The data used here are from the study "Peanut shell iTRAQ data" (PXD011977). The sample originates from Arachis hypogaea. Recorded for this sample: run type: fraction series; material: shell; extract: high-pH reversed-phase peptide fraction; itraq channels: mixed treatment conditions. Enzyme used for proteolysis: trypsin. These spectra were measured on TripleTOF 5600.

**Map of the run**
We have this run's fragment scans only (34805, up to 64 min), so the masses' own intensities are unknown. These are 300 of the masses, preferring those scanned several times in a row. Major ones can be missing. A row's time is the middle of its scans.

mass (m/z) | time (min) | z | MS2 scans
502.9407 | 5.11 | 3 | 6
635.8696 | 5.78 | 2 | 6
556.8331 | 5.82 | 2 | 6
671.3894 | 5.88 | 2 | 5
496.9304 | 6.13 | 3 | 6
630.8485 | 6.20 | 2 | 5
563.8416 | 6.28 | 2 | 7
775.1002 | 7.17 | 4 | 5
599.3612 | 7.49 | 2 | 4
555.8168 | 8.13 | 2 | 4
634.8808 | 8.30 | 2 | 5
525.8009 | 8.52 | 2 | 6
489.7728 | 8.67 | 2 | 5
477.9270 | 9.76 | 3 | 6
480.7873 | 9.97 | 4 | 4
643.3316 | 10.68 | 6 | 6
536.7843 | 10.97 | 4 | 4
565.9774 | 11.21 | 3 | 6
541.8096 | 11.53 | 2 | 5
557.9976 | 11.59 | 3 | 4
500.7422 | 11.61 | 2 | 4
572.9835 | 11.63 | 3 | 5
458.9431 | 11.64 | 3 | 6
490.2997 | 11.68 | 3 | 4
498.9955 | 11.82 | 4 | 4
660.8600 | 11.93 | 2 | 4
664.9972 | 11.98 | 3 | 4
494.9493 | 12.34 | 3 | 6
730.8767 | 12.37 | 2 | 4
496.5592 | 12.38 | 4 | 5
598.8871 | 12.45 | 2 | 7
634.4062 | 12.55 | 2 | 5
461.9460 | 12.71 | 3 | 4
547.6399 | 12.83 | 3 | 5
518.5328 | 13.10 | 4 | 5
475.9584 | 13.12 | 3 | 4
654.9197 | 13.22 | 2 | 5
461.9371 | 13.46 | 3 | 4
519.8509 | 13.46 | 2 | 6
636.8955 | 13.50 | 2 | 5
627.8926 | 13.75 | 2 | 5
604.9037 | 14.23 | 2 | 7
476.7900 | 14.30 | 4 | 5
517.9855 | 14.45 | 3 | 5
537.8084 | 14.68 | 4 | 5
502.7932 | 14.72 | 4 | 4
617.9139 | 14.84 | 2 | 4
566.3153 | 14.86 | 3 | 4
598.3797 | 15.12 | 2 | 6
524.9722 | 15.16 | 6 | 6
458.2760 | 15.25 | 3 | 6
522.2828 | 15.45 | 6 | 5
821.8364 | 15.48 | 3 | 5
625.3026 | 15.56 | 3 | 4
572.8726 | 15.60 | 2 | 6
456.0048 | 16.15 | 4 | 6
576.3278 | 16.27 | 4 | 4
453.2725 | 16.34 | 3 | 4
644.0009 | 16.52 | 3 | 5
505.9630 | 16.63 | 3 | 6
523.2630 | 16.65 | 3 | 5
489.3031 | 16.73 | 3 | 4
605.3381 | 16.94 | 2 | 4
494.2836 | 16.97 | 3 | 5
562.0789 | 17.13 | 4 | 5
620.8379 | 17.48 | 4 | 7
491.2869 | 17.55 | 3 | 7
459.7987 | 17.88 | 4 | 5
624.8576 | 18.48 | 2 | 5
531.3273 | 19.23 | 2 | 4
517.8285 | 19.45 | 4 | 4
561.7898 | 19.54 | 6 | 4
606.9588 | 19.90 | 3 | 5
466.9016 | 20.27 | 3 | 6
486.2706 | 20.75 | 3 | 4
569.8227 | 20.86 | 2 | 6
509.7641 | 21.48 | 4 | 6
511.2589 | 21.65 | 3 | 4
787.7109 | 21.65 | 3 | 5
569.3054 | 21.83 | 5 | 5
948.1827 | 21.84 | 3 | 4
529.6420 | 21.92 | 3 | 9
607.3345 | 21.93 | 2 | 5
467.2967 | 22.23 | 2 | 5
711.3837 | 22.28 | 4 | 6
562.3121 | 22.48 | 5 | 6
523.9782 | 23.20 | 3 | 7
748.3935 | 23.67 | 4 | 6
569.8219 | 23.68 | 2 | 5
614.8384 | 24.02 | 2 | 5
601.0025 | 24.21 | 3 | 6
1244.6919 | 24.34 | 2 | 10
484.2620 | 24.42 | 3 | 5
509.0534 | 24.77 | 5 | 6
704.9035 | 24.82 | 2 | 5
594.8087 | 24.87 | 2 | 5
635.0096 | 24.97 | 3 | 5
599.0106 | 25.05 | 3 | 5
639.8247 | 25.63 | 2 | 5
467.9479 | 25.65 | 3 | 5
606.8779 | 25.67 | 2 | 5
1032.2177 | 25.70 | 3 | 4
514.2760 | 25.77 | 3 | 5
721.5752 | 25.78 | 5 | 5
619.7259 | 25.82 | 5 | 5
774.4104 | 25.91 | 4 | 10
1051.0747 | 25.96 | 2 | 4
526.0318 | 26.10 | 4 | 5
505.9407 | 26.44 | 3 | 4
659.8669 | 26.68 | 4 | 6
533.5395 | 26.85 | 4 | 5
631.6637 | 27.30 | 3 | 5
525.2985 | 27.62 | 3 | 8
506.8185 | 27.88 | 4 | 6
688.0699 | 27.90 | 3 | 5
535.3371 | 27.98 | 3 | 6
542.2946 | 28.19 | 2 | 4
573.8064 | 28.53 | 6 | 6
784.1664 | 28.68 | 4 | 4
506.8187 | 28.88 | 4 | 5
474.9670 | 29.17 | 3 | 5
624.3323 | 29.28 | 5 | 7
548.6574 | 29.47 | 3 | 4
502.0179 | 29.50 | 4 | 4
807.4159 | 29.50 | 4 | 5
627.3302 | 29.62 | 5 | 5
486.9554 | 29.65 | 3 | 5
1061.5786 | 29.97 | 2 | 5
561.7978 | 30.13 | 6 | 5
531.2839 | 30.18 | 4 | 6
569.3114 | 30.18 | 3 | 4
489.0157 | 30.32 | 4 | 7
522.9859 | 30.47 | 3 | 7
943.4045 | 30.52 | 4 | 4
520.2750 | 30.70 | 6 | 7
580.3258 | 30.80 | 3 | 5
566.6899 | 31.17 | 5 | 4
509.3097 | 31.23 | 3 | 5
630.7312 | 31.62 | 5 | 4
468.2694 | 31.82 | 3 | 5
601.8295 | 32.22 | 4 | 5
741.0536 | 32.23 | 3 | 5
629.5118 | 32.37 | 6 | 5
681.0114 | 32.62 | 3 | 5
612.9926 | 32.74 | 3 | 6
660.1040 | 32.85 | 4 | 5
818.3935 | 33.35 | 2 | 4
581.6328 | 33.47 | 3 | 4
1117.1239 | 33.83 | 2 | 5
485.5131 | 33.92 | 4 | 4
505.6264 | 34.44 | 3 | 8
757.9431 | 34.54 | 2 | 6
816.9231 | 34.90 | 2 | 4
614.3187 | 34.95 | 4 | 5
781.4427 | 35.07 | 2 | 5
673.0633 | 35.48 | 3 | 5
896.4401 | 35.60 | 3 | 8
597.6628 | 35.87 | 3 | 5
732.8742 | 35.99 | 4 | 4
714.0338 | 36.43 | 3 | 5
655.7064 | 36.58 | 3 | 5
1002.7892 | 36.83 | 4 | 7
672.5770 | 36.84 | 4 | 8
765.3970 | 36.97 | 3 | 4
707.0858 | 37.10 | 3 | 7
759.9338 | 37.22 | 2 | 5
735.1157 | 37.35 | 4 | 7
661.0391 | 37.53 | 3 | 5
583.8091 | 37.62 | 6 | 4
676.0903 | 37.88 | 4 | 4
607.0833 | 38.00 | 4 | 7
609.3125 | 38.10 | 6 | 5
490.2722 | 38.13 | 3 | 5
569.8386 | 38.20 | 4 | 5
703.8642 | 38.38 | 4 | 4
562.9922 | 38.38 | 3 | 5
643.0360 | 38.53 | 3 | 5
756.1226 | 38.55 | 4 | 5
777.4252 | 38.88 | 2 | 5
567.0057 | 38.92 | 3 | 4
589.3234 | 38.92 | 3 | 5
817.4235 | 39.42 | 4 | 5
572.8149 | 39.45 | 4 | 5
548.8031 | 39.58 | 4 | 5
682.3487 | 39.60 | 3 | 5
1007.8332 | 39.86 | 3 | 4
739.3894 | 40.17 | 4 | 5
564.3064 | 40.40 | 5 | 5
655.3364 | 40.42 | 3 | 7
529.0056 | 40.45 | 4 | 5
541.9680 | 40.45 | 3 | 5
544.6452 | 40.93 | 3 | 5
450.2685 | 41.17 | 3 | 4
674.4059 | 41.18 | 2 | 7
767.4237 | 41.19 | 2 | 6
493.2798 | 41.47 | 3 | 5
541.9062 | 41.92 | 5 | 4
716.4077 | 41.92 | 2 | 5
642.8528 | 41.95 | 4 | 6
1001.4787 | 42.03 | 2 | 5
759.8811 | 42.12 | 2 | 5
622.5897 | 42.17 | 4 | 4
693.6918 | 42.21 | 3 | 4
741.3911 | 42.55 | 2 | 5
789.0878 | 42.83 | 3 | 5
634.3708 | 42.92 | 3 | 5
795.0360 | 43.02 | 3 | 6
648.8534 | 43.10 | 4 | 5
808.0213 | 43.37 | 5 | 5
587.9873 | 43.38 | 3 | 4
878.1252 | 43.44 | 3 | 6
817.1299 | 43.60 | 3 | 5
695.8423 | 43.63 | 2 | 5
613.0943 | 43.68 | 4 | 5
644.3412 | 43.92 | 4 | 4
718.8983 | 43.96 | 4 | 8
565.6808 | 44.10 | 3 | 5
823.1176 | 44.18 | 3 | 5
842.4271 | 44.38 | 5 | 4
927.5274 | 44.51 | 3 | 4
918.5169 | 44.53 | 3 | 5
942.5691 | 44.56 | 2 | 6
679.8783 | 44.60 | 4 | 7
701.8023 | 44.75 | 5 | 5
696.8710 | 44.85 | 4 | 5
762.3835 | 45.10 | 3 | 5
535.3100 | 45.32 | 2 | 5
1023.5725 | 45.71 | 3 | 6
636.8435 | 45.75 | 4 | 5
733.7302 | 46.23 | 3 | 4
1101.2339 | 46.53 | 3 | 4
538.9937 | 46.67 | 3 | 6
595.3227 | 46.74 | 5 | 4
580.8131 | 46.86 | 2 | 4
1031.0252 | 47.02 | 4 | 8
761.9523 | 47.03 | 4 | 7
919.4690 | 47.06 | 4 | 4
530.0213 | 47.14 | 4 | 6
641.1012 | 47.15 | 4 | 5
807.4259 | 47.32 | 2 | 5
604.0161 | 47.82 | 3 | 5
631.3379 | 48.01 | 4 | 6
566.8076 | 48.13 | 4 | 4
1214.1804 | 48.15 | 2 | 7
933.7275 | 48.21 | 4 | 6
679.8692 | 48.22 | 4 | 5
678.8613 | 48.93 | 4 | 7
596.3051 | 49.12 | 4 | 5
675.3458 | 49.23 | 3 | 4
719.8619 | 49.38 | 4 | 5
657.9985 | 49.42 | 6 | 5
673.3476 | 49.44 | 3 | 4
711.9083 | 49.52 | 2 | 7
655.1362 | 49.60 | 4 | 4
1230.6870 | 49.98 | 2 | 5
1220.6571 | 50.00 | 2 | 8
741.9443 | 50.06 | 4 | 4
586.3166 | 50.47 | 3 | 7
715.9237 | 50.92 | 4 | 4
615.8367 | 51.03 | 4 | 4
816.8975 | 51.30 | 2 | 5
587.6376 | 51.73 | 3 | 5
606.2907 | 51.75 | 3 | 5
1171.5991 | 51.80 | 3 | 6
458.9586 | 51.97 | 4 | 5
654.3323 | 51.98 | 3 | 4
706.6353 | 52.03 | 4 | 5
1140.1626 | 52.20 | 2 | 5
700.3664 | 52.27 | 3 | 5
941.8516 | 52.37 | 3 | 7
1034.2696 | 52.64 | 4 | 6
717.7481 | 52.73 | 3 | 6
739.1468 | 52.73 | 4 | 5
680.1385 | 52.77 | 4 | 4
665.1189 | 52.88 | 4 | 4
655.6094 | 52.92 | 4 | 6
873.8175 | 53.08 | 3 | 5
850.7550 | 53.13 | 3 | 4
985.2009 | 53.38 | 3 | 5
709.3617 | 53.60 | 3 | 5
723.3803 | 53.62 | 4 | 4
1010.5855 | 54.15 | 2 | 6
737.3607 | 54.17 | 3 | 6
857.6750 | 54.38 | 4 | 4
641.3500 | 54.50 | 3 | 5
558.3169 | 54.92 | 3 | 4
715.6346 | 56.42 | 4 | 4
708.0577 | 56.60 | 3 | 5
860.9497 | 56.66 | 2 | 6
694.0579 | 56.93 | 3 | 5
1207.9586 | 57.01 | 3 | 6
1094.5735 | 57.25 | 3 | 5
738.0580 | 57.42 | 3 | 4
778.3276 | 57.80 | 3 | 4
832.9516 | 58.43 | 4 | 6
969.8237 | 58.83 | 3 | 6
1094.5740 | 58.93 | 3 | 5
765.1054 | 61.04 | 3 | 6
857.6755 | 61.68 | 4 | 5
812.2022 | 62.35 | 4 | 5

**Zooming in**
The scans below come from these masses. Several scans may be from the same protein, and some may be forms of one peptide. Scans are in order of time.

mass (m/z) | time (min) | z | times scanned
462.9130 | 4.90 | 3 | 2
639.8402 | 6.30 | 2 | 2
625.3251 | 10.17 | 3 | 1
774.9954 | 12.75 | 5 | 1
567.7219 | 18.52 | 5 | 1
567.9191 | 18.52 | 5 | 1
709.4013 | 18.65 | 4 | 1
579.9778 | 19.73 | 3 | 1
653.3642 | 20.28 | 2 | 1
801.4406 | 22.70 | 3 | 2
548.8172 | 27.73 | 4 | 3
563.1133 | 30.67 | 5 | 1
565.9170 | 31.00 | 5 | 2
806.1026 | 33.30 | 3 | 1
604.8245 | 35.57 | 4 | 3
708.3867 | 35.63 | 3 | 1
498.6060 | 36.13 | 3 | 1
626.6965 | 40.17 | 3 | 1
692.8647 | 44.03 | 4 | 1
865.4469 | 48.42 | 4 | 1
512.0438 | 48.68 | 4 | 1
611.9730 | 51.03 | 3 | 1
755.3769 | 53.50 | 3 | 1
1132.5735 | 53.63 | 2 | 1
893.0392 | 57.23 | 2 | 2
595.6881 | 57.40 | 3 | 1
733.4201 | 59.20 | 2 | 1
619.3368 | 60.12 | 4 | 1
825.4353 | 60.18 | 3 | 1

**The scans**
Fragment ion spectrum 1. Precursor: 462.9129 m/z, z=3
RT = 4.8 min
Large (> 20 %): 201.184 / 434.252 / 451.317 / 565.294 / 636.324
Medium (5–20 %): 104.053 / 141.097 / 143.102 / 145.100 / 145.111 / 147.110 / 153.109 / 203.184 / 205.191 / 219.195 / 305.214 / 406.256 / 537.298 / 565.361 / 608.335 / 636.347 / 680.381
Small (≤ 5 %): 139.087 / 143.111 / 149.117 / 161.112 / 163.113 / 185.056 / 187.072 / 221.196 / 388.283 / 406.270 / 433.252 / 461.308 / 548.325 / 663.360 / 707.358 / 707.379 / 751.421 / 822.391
Best match: (itraq8)-EMAADNK(itraq8) (near certain, 99%)
Source protein: Heat shock 70 kDa protein, mitochondrial (Ahy_A10g050887, A0A445BAR6)
Fragment matches: y1 = 451.32, y2 = 565.36, y3 = 680.38, y4 = 751.42, b1 = 434.25, b2 = 565.29, b3 = 636.32, b4 = 707.38, b5 = 822.39, y2-NH3 = 548.33, y3-NH3 = 663.36, a1 = 406.26, a2 = 537.30, a3 = 608.34, AD internal = 187.07, imm. M = 104.05

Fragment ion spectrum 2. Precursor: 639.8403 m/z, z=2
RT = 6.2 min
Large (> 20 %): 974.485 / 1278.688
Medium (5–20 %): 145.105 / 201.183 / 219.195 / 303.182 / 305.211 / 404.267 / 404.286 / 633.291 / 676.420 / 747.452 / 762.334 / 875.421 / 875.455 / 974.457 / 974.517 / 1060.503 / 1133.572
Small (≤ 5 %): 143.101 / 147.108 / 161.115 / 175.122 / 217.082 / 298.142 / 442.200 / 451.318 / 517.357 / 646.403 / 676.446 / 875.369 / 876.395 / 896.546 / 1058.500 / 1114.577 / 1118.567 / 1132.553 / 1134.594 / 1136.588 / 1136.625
Best match: (itraq8)-VIENSEGAR (near certain, 99%)
Source protein: a variant or close relative of Heat shock 70 kDa protein, mitochondrial (Ahy_A10g050887, A0A445BAR6)
Fragment matches: y1 = 175.12, y3 = 303.18, y6 = 633.29, y7 = 762.33, y8 = 875.42, b1 = 404.29, b2 = 517.36, b3 = 646.40, precursor = 1278.69, cleaved tag = 305.21

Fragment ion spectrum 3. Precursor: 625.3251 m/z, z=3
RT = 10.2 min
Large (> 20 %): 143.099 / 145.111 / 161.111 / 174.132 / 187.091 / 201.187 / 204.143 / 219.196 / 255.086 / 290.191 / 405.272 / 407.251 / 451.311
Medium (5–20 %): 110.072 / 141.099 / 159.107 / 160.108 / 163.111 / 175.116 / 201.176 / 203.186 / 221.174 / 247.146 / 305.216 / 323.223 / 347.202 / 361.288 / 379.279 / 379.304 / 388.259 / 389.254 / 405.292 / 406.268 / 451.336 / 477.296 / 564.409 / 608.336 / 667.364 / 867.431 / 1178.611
Best match: (itraq8)-TAMSGDNAEEIK(itraq8) (very likely, 90%)
Source protein: Heat shock 70 kDa protein, mitochondrial (Ahy_A10g050887, A0A445BAR6)
Fragment matches: y1 = 451.31, y2 = 564.41, b1 = 406.27, b2 = 477.30, b3 = 608.34, b6 = 867.43, cleaved tag = 305.22

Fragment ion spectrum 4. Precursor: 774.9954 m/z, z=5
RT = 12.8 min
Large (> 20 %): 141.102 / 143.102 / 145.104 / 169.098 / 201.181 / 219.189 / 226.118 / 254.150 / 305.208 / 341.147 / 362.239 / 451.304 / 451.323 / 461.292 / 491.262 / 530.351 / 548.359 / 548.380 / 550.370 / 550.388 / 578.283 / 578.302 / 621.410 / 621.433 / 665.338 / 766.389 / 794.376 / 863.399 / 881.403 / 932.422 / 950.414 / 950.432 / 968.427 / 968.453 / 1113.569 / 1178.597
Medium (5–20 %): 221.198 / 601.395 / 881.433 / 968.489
Best match: (itraq8)-GESSESSPQDGDAPK(itraq8)PAIEEGGSSENVAVK(itraq8) (very likely, 90%)
Source protein: Cytochrome b5 heme-binding domain-containing protein (Ahy_B05g074016, A0A444YXP0)
Fragment matches: y1 = 451.32, y2 = 550.39, y3 = 621.43, b1 = 362.24, b3 = 578.30, b4 = 665.34, b5 = 794.38, b6 = 881.40, b7 = 968.45, b6-H2O = 863.40, b7-H2O = 950.43, a5 = 766.39, PQD internal = 341.15, APK(itraq8) internal = 601.40

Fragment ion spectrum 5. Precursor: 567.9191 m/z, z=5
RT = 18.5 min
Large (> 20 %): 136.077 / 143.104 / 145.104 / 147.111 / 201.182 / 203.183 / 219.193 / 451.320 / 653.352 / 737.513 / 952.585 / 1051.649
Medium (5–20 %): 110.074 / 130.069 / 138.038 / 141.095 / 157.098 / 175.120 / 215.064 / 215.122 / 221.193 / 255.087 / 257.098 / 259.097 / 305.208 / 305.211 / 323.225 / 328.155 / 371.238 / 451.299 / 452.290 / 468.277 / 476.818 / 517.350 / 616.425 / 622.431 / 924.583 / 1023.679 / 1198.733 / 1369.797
Best match: none found

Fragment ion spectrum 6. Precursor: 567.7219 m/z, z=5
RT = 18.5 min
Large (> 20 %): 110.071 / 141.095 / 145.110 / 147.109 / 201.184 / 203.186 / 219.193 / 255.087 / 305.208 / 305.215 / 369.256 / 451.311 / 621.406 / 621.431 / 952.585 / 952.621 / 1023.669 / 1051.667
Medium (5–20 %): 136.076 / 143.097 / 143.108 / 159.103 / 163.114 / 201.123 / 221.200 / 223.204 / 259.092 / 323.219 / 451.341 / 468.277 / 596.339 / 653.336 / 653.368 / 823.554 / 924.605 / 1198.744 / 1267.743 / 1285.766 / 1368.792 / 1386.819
Best match: (itraq8)-K(itraq8)SQVFSTAADNQTQVGIK(itraq8) (very likely, 90%)
Source protein: Heat shock 70 kDa protein, mitochondrial (Ahy_A10g050887, A0A445BAR6)
Fragment matches: y1 = 451.31, y3 = 621.43, b1++ = 369.26, b3 = 952.62, b4 = 1051.67, b5 = 1198.74, b6 = 1285.77, b7 = 1386.82, b6-H2O = 1267.74, b7-H2O = 1368.79, a3 = 924.61, a4 = 1023.67, cleaved tag = 305.22

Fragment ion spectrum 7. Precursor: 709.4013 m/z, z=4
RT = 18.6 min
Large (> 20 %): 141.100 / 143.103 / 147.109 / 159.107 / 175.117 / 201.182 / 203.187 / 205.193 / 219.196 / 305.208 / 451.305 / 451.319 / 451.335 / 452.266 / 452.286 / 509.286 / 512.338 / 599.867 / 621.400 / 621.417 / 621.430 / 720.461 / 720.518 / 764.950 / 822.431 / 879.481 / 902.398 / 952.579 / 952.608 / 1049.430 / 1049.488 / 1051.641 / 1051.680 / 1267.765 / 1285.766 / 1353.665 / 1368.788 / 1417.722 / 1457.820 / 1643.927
Same neutral mass as scan 6, at another charge and at about the same time. Shared peaks include scan 6's b3, b4, b6, y1 and y3.
Best match: (itraq8)-K(itraq8)SQVFSTAADNQTQVGIK(itraq8) (near certain, 99%)
Source protein: Heat shock 70 kDa protein, mitochondrial (Ahy_A10g050887, A0A445BAR6)
Fragment matches: y1 = 451.32, y3 = 621.43, b3 = 952.61, b4 = 1051.68, b5++ = 599.87, b6 = 1285.77, b9++ = 764.95, b10 = 1643.93, b11++ = 879.48, b6-H2O = 1267.77, b7-H2O = 1368.79

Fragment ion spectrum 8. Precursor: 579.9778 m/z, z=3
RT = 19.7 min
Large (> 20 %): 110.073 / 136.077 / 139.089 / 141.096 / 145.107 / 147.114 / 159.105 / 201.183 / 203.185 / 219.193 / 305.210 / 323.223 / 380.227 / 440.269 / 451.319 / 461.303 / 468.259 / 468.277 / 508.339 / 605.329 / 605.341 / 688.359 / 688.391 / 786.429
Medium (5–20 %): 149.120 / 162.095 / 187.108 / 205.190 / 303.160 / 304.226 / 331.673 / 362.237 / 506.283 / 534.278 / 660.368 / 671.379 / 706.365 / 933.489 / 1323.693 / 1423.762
Best match: (itraq8)-YHTVFDYGK(itraq8) (near certain, 99%)
Source protein: Aspartic proteinase (Ahy_B04g069480, A0A444ZCR5)
Fragment matches: y1 = 451.32, y2 = 508.34, y4 = 786.43, y5 = 933.49, b1 = 468.28, b2 = 605.33, b6++ = 534.28, imm. H = 110.07, imm. Y = 136.08, cleaved tag = 305.21

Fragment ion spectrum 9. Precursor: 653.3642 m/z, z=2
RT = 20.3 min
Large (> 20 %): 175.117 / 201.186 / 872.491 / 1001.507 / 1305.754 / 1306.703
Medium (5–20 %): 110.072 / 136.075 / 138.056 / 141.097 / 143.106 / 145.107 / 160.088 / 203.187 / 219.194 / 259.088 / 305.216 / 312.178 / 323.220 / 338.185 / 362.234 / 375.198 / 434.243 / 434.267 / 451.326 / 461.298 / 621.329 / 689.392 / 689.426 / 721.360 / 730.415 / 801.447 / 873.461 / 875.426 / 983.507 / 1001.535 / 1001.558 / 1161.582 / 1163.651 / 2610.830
Best match: (itraq8)-EAALLEAER (very likely, 90%)
Source protein: DNA gyrase subunit B (Ahy_A06g026900, A0A445CM04)
Fragment matches: y1 = 175.12, y3 = 375.20, y6 = 730.42, y7 = 801.45, y8 = 872.49, b4 = 689.43, cleaved tag = 305.22

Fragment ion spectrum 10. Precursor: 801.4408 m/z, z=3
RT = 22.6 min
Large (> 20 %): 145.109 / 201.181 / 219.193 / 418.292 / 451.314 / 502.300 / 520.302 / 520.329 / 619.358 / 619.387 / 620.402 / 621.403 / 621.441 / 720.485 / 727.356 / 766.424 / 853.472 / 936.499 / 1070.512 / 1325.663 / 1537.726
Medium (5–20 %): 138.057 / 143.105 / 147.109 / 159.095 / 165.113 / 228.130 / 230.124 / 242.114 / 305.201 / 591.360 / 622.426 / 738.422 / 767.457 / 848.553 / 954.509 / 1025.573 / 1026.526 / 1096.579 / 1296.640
Best match: (itraq8)-SQVFSTAADNQTQVGIK(itraq8) (near certain, 99%)
Source protein: Heat shock 70 kDa protein, mitochondrial (Ahy_A10g050887, A0A445BAR6)
Fragment matches: y1 = 451.31, y4 = 720.49, y5 = 848.55, b2 = 520.30, b5 = 853.47, b6 = 954.51, b7 = 1025.57, b8 = 1096.58, b10 = 1325.66, y12-H2O++ = 766.42, b2-H2O = 502.30, b6-H2O = 936.50, b12-NH3 = 1537.73

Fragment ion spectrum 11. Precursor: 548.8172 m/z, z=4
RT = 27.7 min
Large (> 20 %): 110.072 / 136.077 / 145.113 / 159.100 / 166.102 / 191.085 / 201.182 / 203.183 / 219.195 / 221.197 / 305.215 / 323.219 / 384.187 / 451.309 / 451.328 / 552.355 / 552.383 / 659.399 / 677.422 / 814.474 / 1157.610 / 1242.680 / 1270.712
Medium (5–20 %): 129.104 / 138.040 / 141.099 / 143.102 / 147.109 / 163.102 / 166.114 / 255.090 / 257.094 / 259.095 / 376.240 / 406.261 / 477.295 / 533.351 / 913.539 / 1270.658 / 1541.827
Best match: (itraq8)-TALSHVEN(deam)LITGVTK(itraq8) (very likely, 95%)
Source protein: Large ribosomal subunit protein uL6 alpha-beta domain-containing protein (Ahy_A04g020925, A0A445DIT9)
Fragment matches: y1 = 451.31, b1 = 406.26, b2 = 477.30, b4 = 677.42, b5 = 814.47, b6 = 913.54, b8 = 1157.61, b9 = 1270.71, b12 = 1541.83, b4-H2O = 659.40, imm. H = 110.07, cleaved tag = 305.22

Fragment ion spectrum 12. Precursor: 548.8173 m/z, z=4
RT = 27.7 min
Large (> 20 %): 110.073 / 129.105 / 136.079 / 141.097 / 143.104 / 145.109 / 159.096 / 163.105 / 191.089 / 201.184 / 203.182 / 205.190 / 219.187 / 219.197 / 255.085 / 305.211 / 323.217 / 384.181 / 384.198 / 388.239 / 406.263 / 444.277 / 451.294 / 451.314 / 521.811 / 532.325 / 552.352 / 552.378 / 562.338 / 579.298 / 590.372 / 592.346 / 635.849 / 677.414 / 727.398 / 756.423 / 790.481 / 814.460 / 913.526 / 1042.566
Same precursor as scan 11 and at about the same time. Recurring here: that scan's b1, b4, b5, b6 and y1.
Best match: (itraq8)-TALSHVEN(deam)LITGVTK(itraq8) (very likely, 95%)
Source protein: Large ribosomal subunit protein uL6 alpha-beta domain-containing protein (Ahy_A04g020925, A0A445DIT9)
Fragment matches: y1 = 451.31, y2 = 552.35, b1 = 406.26, b3 = 590.37, b4 = 677.41, b5 = 814.46, b6 = 913.53, b7 = 1042.57, b8++ = 579.30, b9++ = 635.85, imm. H = 110.07

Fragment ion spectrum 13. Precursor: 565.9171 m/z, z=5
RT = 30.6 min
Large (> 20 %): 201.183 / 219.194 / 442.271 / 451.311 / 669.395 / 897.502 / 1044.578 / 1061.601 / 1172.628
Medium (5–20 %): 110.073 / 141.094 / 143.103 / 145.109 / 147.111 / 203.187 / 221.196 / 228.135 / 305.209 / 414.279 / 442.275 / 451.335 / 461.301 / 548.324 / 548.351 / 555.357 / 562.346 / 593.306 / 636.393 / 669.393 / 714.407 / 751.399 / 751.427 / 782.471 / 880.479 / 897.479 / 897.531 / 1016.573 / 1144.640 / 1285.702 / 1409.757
Best match: (itraq8)-HLNLDFQLIK(itraq8)DEN(deam)GQK(itraq8) (near certain, 98%)
Source protein: Large ribosomal subunit protein uL6 alpha-beta domain-containing protein (Ahy_A04g020925, A0A445DIT9)
Fragment matches: y1 = 451.31, y3 = 636.39, y4 = 751.43, y5 = 880.48, y7++ = 714.41, b1 = 442.27, b2 = 555.36, b3 = 669.40, b4 = 782.47, b5 = 897.50, b6 = 1044.58, b7 = 1172.63, b8 = 1285.70, y2-NH3 = 562.35, y7-H2O = 1409.76, a1 = 414.28, a6 = 1016.57, a7 = 1144.64, LN internal = 228.14, imm. H = 110.07, cleaved tag = 305.21

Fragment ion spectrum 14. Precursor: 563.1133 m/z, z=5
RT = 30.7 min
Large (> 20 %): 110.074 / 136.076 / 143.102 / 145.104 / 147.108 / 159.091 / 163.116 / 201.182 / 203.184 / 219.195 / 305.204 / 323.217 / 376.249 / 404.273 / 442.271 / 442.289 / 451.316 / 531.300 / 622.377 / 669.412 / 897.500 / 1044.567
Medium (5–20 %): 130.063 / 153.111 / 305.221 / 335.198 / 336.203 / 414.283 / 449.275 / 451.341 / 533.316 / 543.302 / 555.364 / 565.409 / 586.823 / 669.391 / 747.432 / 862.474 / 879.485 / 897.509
Best match: (itraq8)-HLNLDFQLIK(itraq8)DEN(deam)GNK(itraq8) (likely, 75%) or (itraq8)-HLNLDFQLIK(itraq8)DENGNK(itraq8) isolated at M+1 (long shot, 10%)
A deamidated peptide is hard to tell from a heavier isotope of the unmodified one.
Source protein: a variant or close relative of Large ribosomal subunit protein uL6 alpha-beta domain-containing protein (Ahy_A04g020925, A0A445DIT9)
Fragment matches (top candidate): y1 = 451.32, y3 = 622.38, b1 = 442.27, b2 = 555.36, b3 = 669.39, b3++ = 335.20, b5 = 897.51, b6 = 1044.57, b7++ = 586.82, b5-H2O = 879.49, a1 = 414.28

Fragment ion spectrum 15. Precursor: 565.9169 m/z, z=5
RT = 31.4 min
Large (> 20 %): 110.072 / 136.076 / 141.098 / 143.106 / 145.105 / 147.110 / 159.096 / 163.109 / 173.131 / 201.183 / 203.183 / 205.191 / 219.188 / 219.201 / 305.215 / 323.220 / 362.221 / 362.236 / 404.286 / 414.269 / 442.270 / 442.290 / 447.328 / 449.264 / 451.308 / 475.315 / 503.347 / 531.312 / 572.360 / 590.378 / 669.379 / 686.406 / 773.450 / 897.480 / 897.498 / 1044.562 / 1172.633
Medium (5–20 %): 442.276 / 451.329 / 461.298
Best match: (itraq8)-HLNLDFQLIK(itraq8)DEN(deam)GQK(itraq8) (long shot, 30%) or (itraq8)-HLNLDFQLIK(itraq8)DENGQK(itraq8) isolated at M+1 (long shot, 5%)
A deamidated peptide is hard to tell from a heavier isotope of the unmodified one.
Source protein: Large ribosomal subunit protein uL6 alpha-beta domain-containing protein (Ahy_A04g020925, A0A445DIT9), if the peptide is right
Fragment matches (top candidate): b1 = 442.27, b5 = 897.50, b5++ = 449.26, b6 = 1044.56, b7 = 1172.63, a1 = 414.27, imm. H = 110.07

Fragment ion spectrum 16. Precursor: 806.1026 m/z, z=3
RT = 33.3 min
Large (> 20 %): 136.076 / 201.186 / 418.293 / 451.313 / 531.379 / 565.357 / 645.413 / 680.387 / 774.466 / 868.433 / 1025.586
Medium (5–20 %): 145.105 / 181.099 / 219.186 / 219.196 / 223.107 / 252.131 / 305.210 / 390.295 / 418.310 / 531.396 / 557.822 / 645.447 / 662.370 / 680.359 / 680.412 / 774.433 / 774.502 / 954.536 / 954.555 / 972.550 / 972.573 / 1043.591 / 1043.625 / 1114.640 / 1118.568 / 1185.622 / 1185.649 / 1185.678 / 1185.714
Best match: (itraq8)-IINEPTAAALSYGMN(deam)NK(itraq8) (near certain, 98%)
Source protein: Heat shock 70 kDa protein, mitochondrial (Ahy_A10g050887, A0A445BAR6)
Fragment matches: y1 = 451.31, y2 = 565.36, y3 = 680.39, y5 = 868.43, y7 = 1118.57, b1 = 418.29, b2 = 531.38, b3 = 645.41, b4 = 774.47, b6 = 972.57, b7 = 1043.59, b8 = 1114.64, b9 = 1185.68, b6-H2O = 954.56, b7-H2O = 1025.59, a1 = 390.30, imm. Y = 136.08, cleaved tag = 305.21

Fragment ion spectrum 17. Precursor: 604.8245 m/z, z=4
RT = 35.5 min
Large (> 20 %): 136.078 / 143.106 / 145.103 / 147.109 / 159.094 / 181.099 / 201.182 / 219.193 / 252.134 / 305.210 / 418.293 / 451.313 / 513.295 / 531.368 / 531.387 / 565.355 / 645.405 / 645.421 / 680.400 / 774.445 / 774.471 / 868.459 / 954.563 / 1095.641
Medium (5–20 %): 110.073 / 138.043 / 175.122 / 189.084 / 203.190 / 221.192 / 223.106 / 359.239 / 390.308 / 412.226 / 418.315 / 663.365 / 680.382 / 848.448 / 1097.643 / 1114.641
The same neutral mass as scan 16, at another charge, but 2 min later. Recurring here: scan 16's b1, b2, b3, b4, b8, y1, y2 and y3.
Best match: (itraq8)-IINEPTAAALSYGMN(deam)NK(itraq8) (very likely, 95%)
Source protein: Heat shock 70 kDa protein, mitochondrial (Ahy_A10g050887, A0A445BAR6)
Fragment matches: y1 = 451.31, y2 = 565.36, y3 = 680.38, y5 = 868.46, b1 = 418.29, b2 = 531.39, b3 = 645.42, b4 = 774.47, b8 = 1114.64, y3-NH3 = 663.37, b6-H2O = 954.56, a1 = 390.31, imm. Y = 136.08, cleaved tag = 305.21

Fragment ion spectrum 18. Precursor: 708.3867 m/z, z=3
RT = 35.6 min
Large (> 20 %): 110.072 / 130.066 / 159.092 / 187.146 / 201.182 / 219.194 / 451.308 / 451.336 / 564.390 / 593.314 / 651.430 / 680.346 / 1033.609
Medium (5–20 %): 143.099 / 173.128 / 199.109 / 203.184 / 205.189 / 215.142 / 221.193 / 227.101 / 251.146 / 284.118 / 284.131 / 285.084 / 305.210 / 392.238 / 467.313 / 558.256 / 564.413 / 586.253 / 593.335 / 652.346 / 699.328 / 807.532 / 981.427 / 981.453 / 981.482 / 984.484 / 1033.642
Best match: TILSSETMNIPEGVSIK(itraq8) (likely, 70%)
Source protein: Large ribosomal subunit protein uL6 alpha-beta domain-containing protein (Ahy_A04g020925, A0A445DIT9), if the peptide is right
Fragment matches: y2 = 564.41, y3 = 651.43, y5 = 807.53, y7 = 1033.61, b2 = 215.14, a2 = 187.15

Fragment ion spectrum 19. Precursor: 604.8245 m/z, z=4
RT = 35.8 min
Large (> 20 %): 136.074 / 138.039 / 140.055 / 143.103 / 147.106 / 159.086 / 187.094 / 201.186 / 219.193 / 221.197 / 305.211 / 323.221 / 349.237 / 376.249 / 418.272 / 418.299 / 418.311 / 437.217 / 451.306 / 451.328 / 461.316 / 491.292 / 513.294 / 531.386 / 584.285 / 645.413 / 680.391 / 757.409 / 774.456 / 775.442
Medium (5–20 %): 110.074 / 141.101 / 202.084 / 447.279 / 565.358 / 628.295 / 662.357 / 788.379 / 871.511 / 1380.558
The same precursor as scan 17 and at about the same time. Recurring here: scan 17's b1, b2, b3, b4, y2 and y3.
Best match: (itraq8)-IINEPTAAALSYGMN(deam)NK(itraq8) (likely, 70%)
Source protein: Heat shock 70 kDa protein, mitochondrial (Ahy_A10g050887, A0A445BAR6), if the peptide is right
Fragment matches: y2 = 565.36, y3 = 680.39, b1 = 418.30, b2 = 531.39, b3 = 645.41, b4 = 774.46, b5 = 871.51, imm. Y = 136.07, cleaved tag = 305.21

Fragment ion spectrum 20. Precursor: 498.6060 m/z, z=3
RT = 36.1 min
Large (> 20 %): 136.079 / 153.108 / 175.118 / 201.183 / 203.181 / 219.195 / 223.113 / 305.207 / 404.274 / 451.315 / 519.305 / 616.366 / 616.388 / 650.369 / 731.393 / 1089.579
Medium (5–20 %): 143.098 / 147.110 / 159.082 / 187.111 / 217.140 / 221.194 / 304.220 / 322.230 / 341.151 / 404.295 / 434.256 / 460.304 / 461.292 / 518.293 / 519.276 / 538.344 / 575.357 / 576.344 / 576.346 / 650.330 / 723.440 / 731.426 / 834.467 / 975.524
Best match: (itraq8)-VDMLDGVSVVR (near certain, 98%)
Source protein: a variant or close relative of Large ribosomal subunit protein uL6 alpha-beta domain-containing protein (Ahy_A04g020925, A0A445DIT9)
Fragment matches: y1 = 175.12, y6 = 616.39, y7 = 731.39, y9 = 975.52, b1 = 404.27, b2 = 519.31

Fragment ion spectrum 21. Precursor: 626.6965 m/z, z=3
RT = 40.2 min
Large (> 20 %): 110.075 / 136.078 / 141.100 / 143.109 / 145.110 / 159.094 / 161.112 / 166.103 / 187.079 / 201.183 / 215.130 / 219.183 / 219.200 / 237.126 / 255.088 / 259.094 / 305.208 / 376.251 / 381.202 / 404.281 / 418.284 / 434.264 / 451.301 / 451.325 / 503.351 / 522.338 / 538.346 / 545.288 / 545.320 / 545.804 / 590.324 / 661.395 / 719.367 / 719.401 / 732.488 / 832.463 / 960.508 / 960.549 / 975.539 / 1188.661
Best match: (itraq8)-VADEIQWPLAK(itraq8) (near certain, 98%)
Source protein: Senescence domain-containing protein (Ahy_Scaffold1g107119, A0A444WUM3)
Fragment matches: y1 = 451.33, y4 = 732.49, b1 = 404.28, b4 = 719.40, b5 = 832.46, b6 = 960.55, imm. W = 159.09

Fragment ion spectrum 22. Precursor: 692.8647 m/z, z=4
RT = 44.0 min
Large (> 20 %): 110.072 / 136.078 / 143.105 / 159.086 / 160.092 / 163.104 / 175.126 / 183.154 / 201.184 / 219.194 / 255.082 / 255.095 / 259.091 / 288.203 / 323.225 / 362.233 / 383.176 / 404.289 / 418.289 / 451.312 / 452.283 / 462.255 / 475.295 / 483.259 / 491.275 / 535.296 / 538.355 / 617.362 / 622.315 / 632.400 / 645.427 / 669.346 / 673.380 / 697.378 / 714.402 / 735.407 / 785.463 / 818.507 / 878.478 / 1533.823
Best match: (itraq8)-FVYAHFPINASIASNNTSIEIR (very likely, 85%)
Source protein: a variant or close relative of Large ribosomal subunit protein uL6 alpha-beta domain-containing protein (Ahy_A04g020925, A0A445DIT9)
Fragment matches: y2 = 288.20, y5 = 617.36, b1 = 452.28, b3 = 714.40, b4 = 785.46, b6++ = 535.30, b9++ = 697.38, b11-H2O = 1533.82, PINAS internal = 483.26, imm. H = 110.07, imm. Y = 136.08

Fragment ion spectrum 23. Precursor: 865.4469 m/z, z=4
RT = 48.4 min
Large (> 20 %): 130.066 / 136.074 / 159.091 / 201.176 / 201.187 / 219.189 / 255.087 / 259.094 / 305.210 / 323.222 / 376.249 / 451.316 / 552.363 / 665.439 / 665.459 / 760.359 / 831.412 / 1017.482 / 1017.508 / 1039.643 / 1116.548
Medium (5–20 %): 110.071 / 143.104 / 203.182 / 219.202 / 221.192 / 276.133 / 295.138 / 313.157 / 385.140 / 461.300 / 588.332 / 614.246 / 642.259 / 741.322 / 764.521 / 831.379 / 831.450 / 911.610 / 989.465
Best match: (itraq8)-APN(deam)GDAWVEAN(deam)GQQYSPSQIGAFVLTK(itraq8) (toss-up, 50%) or (itraq8)-APN(deam)GDAWVEANGQQYSPSQIGAFVLTK(itraq8) isolated at M+1 (long shot, 35%)
Source protein: Heat shock 70 kDa protein, mitochondrial (Ahy_A10g050887, A0A445BAR6)
Fragment matches (top candidate): y1 = 451.32, y2 = 552.36, y3 = 665.46, y4 = 764.52, y7 = 1039.64, b1 = 376.25, b3 = 588.33, b6 = 831.41, b7 = 1017.48, b8 = 1116.55, GAF internal = 276.13, imm. Y = 136.07, imm. W = 159.09, cleaved tag = 305.21

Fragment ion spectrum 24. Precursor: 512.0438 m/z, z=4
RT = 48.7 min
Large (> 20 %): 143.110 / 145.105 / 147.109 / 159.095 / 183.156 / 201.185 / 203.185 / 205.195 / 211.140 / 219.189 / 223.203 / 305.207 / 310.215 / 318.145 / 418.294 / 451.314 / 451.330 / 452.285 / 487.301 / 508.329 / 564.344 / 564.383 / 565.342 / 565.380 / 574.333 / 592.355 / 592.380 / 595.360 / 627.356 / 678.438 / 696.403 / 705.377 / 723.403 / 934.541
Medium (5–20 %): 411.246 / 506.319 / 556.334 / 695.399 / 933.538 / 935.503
Best match: (itraq8)-ISSMPIVSFTIGGK(itraq8) (very likely, 85%)
Source protein: Aspartic proteinase (Ahy_B04g069480, A0A444ZCR5)
Fragment matches: y1 = 451.31, y2 = 508.33, y4 = 678.44, b1 = 418.29, b3 = 592.36, b4 = 723.40, b6 = 933.54, b4-H2O = 705.38, a4 = 695.40

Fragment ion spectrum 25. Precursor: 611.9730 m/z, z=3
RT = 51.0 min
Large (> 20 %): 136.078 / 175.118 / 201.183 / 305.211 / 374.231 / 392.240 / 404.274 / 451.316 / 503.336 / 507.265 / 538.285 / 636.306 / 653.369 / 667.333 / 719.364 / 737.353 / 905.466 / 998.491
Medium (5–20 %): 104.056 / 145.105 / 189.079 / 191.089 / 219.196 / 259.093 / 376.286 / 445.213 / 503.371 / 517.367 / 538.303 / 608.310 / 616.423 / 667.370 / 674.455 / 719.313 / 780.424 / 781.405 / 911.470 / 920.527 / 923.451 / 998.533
Best match: (itraq8)-SDETVSMIESYLR (near certain, 99%)
Source protein: Aconitate hydratase (Ahy_Scaffold1g107159, A0A444WUR2)
Fragment matches: y1 = 175.12, y4 = 538.29, y5 = 667.33, y6 = 780.42, y7 = 911.47, y8 = 998.49, b1 = 392.24, b2 = 507.27, b3 = 636.31, b4 = 737.35, b6 = 923.45, a3 = 608.31, imm. Y = 136.08, cleaved tag = 305.21

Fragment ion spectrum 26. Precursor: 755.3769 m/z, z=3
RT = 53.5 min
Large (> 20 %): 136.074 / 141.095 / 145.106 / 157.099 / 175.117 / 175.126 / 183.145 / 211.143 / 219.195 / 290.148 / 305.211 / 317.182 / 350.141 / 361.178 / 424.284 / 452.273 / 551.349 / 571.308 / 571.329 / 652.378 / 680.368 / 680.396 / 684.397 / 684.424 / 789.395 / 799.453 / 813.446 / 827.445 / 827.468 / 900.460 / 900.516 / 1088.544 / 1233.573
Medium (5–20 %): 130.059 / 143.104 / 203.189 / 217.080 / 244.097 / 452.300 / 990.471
Best match: (itraq8)-FVEFYGEGMSELPLADR (near certain, 99%)
Source protein: Aconitate hydratase (Ahy_Scaffold1g107159, A0A444WUR2)
Fragment matches: y1 = 175.12, y2 = 290.15, y3 = 361.18, y5 = 571.33, y6 = 684.40, y7 = 813.45, y10 = 1088.54, b1 = 452.27, b2 = 551.35, b3 = 680.40, b4 = 827.47, a1 = 424.28, LP internal = 211.14, SE internal = 217.08, imm. Y = 136.07, cleaved tag = 305.21

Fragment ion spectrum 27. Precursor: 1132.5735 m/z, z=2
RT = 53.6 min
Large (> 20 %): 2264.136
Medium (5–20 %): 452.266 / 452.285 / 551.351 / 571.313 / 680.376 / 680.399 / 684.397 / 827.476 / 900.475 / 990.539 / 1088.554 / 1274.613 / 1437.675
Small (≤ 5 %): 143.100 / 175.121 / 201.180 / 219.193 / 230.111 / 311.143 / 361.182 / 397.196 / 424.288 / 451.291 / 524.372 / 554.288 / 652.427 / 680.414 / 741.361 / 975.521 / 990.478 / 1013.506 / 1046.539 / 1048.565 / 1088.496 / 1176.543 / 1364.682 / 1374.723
Same neutral mass as scan 26, at another charge and at about the same time. Recurring here: that scan's b2, b3, b4, y1, y3, y6 and y10.
Best match: (itraq8)-FVEFYGEGMSELPLADR (near certain, 99%)
Source protein: Aconitate hydratase (Ahy_Scaffold1g107159, A0A444WUR2)
Fragment matches: y1 = 175.12, y3 = 361.18, y5 = 571.31, y6 = 684.40, y8 = 900.48, y10 = 1088.55, y12 = 1274.61, y13 = 1437.68, b1 = 452.29, b2 = 551.35, b3 = 680.40, b4 = 827.48, b5 = 990.54, b9 = 1364.68, y5-NH3 = 554.29, y9-H2O = 1013.51, a1 = 424.29, precursor = 2264.14, FY internal = 311.14

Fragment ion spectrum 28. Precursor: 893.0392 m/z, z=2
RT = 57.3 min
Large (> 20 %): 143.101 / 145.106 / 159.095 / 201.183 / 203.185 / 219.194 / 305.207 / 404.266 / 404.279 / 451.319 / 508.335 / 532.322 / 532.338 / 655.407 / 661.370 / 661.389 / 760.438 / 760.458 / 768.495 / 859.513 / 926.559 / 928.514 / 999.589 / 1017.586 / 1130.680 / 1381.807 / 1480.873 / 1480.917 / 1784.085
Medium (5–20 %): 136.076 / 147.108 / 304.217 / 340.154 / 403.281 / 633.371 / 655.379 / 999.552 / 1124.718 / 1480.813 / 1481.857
Best match: (itraq8)-VQEVVSAIFGK(itraq8) (near certain, 99%)
Source protein: Heat shock 70 kDa protein, mitochondrial (Ahy_A10g050887, A0A445BAR6)
Fragment matches: y1 = 451.32, y2 = 508.34, y3 = 655.41, y4 = 768.50, y6 = 926.56, y8 = 1124.72, y10 = 1381.81, b1 = 404.28, b2 = 532.34, b3 = 661.39, b4 = 760.46, b5 = 859.51, b7 = 1017.59, b8 = 1130.68, b7-H2O = 999.59

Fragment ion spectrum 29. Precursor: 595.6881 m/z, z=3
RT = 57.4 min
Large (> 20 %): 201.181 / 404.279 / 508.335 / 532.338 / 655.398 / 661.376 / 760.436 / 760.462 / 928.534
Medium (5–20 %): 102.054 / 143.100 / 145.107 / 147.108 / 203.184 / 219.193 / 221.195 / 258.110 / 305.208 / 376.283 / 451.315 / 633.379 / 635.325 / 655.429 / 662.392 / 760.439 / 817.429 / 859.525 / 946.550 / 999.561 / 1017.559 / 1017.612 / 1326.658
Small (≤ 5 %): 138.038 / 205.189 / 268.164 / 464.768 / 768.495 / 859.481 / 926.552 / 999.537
Same neutral mass as scan 28, at another charge and at about the same time. Recurring here: that scan's b3, b4, b5, y1, y2, y3, y4 and y6.
Best match: (itraq8)-VQEVVSAIFGK(itraq8) (near certain, 99%)
Source protein: Heat shock 70 kDa protein, mitochondrial (Ahy_A10g050887, A0A445BAR6)
Fragment matches: y1 = 451.32, y2 = 508.34, y3 = 655.40, y4 = 768.50, y6 = 926.55, b1 = 404.28, b2 = 532.34, b3 = 661.38, b4 = 760.46, b5 = 859.53, b6 = 946.55, b6-H2O = 928.53, b7-H2O = 999.56, a1 = 376.28, a3 = 633.38, imm. E = 102.05

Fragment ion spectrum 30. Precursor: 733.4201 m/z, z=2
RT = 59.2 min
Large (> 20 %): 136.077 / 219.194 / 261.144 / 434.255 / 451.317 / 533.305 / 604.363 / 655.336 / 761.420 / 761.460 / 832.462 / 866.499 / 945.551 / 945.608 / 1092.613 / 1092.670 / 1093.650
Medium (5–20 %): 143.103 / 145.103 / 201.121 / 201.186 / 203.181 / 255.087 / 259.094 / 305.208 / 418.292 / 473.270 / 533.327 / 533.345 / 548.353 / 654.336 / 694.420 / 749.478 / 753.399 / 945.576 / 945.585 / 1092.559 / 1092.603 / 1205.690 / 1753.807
Best match: (itraq8)-EVLDAIFIIE (very likely, 95%)
Source protein: RecA family profile 1 domain-containing protein (Ahy_B08g094418, A0A444Y8Y5)
Fragment matches: y2 = 261.14, b1 = 434.26, b2 = 533.33, b4 = 761.42, b5 = 832.46, b6 = 945.55, b7 = 1092.61, b8 = 1205.69, cleaved tag = 305.21

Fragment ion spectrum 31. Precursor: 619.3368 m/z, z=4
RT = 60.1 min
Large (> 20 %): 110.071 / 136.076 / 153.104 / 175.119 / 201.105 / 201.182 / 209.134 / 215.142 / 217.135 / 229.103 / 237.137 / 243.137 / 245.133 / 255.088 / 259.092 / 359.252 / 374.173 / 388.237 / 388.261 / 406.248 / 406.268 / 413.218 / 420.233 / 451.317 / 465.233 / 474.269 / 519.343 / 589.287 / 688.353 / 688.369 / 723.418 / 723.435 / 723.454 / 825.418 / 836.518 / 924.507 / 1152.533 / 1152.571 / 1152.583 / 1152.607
Best match: (itraq8)-TLFGLMLEIPMVHVDDLAR (near certain, 99%)
Source protein: NAD-dependent epimerase/dehydratase domain-containing protein (Ahy_B08g089769, A0A444XYR4)
Fragment matches: y1 = 175.12, y4 = 474.27, y5 = 589.29, y6 = 688.37, y7 = 825.42, y7++ = 413.22, y8 = 924.51, y10 = 1152.58, b1 = 406.27, b2 = 519.34, b4 = 723.44, b5 = 836.52, MLE internal = 374.17, imm. H = 110.07

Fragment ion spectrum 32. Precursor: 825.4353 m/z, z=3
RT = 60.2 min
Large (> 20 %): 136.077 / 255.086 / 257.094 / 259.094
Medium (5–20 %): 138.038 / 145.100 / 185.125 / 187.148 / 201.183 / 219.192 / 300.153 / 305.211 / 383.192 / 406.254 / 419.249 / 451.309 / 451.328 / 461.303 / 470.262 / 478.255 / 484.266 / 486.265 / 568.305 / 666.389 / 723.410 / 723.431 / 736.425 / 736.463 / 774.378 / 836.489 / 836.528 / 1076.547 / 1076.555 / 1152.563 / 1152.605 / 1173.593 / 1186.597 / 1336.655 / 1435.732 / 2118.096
The same neutral mass as scan 31, at another charge and at about the same time. Recurring here: that scan's b4, b5 and y10.
Best match: (itraq8)-TLFGLMLEIPMVHVDDLAR (toss-up, 60%)
Source protein: NAD-dependent epimerase/dehydratase domain-containing protein (Ahy_B08g089769, A0A444XYR4), if the peptide is right
Fragment matches: y10 = 1152.56, b1 = 406.25, b4 = 723.43, b5 = 836.53, cleaved tag = 305.21

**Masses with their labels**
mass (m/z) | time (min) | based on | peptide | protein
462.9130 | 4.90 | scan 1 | (itraq8)-EMAADNK(itraq8) | Heat shock 70 kDa protein, mitochondrial (A0A445BAR6)
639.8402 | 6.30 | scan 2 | (itraq8)-VIENSEGAR | a variant or close relative of Heat shock 70 kDa protein, mitochondrial (A0A445BAR6)
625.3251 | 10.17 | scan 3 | (itraq8)-TAMSGDNAEEIK(itraq8) | Heat shock 70 kDa protein, mitochondrial (A0A445BAR6)
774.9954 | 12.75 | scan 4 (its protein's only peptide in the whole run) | (itraq8)-GESSESSPQDGDAPK(itraq8)PAIEEGGSSENVAVK(itraq8) | Cytochrome b5 heme-binding domain-containing protein (A0A444YXP0) (rests on one peptide)
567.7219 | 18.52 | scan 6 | (itraq8)-K(itraq8)SQVFSTAADNQTQVGIK(itraq8) | Heat shock 70 kDa protein, mitochondrial (A0A445BAR6)
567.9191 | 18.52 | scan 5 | unassigned | -
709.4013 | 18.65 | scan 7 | (itraq8)-K(itraq8)SQVFSTAADNQTQVGIK(itraq8) | Heat shock 70 kDa protein, mitochondrial (A0A445BAR6)
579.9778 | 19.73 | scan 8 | (itraq8)-YHTVFDYGK(itraq8) | Aspartic proteinase (A0A444ZCR5)
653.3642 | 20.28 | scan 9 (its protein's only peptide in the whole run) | (itraq8)-EAALLEAER | DNA gyrase subunit B (A0A445CM04) (rests on one peptide)
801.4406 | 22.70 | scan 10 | (itraq8)-SQVFSTAADNQTQVGIK(itraq8) | Heat shock 70 kDa protein, mitochondrial (A0A445BAR6)
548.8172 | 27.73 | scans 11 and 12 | (itraq8)-TALSHVEN(deam)LITGVTK(itraq8) | Large ribosomal subunit protein uL6 alpha-beta domain-containing protein (A0A445DIT9)
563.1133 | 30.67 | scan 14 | (itraq8)-HLNLDFQLIK(itraq8)DEN(deam)GNK(itraq8) (uncertain) | a variant or close relative of Large ribosomal subunit protein uL6 alpha-beta domain-containing protein (A0A445DIT9)
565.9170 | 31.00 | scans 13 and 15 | (itraq8)-HLNLDFQLIK(itraq8)DEN(deam)GQK(itraq8) | Large ribosomal subunit protein uL6 alpha-beta domain-containing protein (A0A445DIT9)
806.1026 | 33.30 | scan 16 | (itraq8)-IINEPTAAALSYGMN(deam)NK(itraq8) | Heat shock 70 kDa protein, mitochondrial (A0A445BAR6)
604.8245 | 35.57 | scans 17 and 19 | (itraq8)-IINEPTAAALSYGMN(deam)NK(itraq8) | Heat shock 70 kDa protein, mitochondrial (A0A445BAR6)
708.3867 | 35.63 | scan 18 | TILSSETMNIPEGVSIK(itraq8) (uncertain) | Large ribosomal subunit protein uL6 alpha-beta domain-containing protein (A0A445DIT9), if the peptide is right
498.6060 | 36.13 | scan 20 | (itraq8)-VDMLDGVSVVR | a variant or close relative of Large ribosomal subunit protein uL6 alpha-beta domain-containing protein (A0A445DIT9)
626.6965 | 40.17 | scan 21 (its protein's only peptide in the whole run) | (itraq8)-VADEIQWPLAK(itraq8) | Senescence domain-containing protein (A0A444WUM3) (rests on one peptide)
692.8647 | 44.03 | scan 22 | (itraq8)-FVYAHFPINASIASNNTSIEIR | a variant or close relative of Large ribosomal subunit protein uL6 alpha-beta domain-containing protein (A0A445DIT9)
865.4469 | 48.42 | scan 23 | (itraq8)-APN(deam)GDAWVEAN(deam)GQQYSPSQIGAFVLTK(itraq8) (modification uncertain) | Heat shock 70 kDa protein, mitochondrial (A0A445BAR6)
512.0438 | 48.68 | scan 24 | (itraq8)-ISSMPIVSFTIGGK(itraq8) | Aspartic proteinase (A0A444ZCR5)
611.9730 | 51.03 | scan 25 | (itraq8)-SDETVSMIESYLR | Aconitate hydratase (A0A444WUR2)
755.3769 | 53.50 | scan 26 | (itraq8)-FVEFYGEGMSELPLADR | Aconitate hydratase (A0A444WUR2)
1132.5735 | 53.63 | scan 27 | (itraq8)-FVEFYGEGMSELPLADR | Aconitate hydratase (A0A444WUR2)
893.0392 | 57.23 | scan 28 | (itraq8)-VQEVVSAIFGK(itraq8) | Heat shock 70 kDa protein, mitochondrial (A0A445BAR6)
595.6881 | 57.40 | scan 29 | (itraq8)-VQEVVSAIFGK(itraq8) | Heat shock 70 kDa protein, mitochondrial (A0A445BAR6)
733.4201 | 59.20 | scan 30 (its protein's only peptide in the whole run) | (itraq8)-EVLDAIFIIE | RecA family profile 1 domain-containing protein (A0A444Y8Y5) (rests on one peptide)
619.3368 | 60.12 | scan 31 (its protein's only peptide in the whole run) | (itraq8)-TLFGLMLEIPMVHVDDLAR | NAD-dependent epimerase/dehydratase domain-containing protein (A0A444XYR4) (rests on one peptide)
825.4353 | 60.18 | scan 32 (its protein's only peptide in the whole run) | (itraq8)-TLFGLMLEIPMVHVDDLAR (uncertain) | NAD-dependent epimerase/dehydratase domain-containing protein (A0A444XYR4), if the peptide is right (rests on one peptide)

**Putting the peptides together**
- Scans 1, 2, 3, 6, 7, 10, 16, 17, 23, 28 and 29: 8 peptides of Heat shock 70 kDa protein, mitochondrial (Ahy_A10g050887, A0A445BAR6) or of its close relatives. Scan 19 may belong here too.
- Scans 8 and 24: 2 peptides of Aspartic proteinase (Ahy_B04g069480, A0A444ZCR5). These scans cover residues 443-456 and 504-512 of its 521 residues.
- Scans 11, 12, 13, 14, 20 and 22: 5 peptides of Large ribosomal subunit protein uL6 alpha-beta domain-containing protein (Ahy_A04g020925, A0A445DIT9) or of its close relatives. Scans 15 and 18 may belong here too.
- Scans 25, 26 and 27: 2 peptides of Aconitate hydratase (Ahy_Scaffold1g107159, A0A444WUR2). These scans cover residues 283-299 and 332-344 of its 610 residues.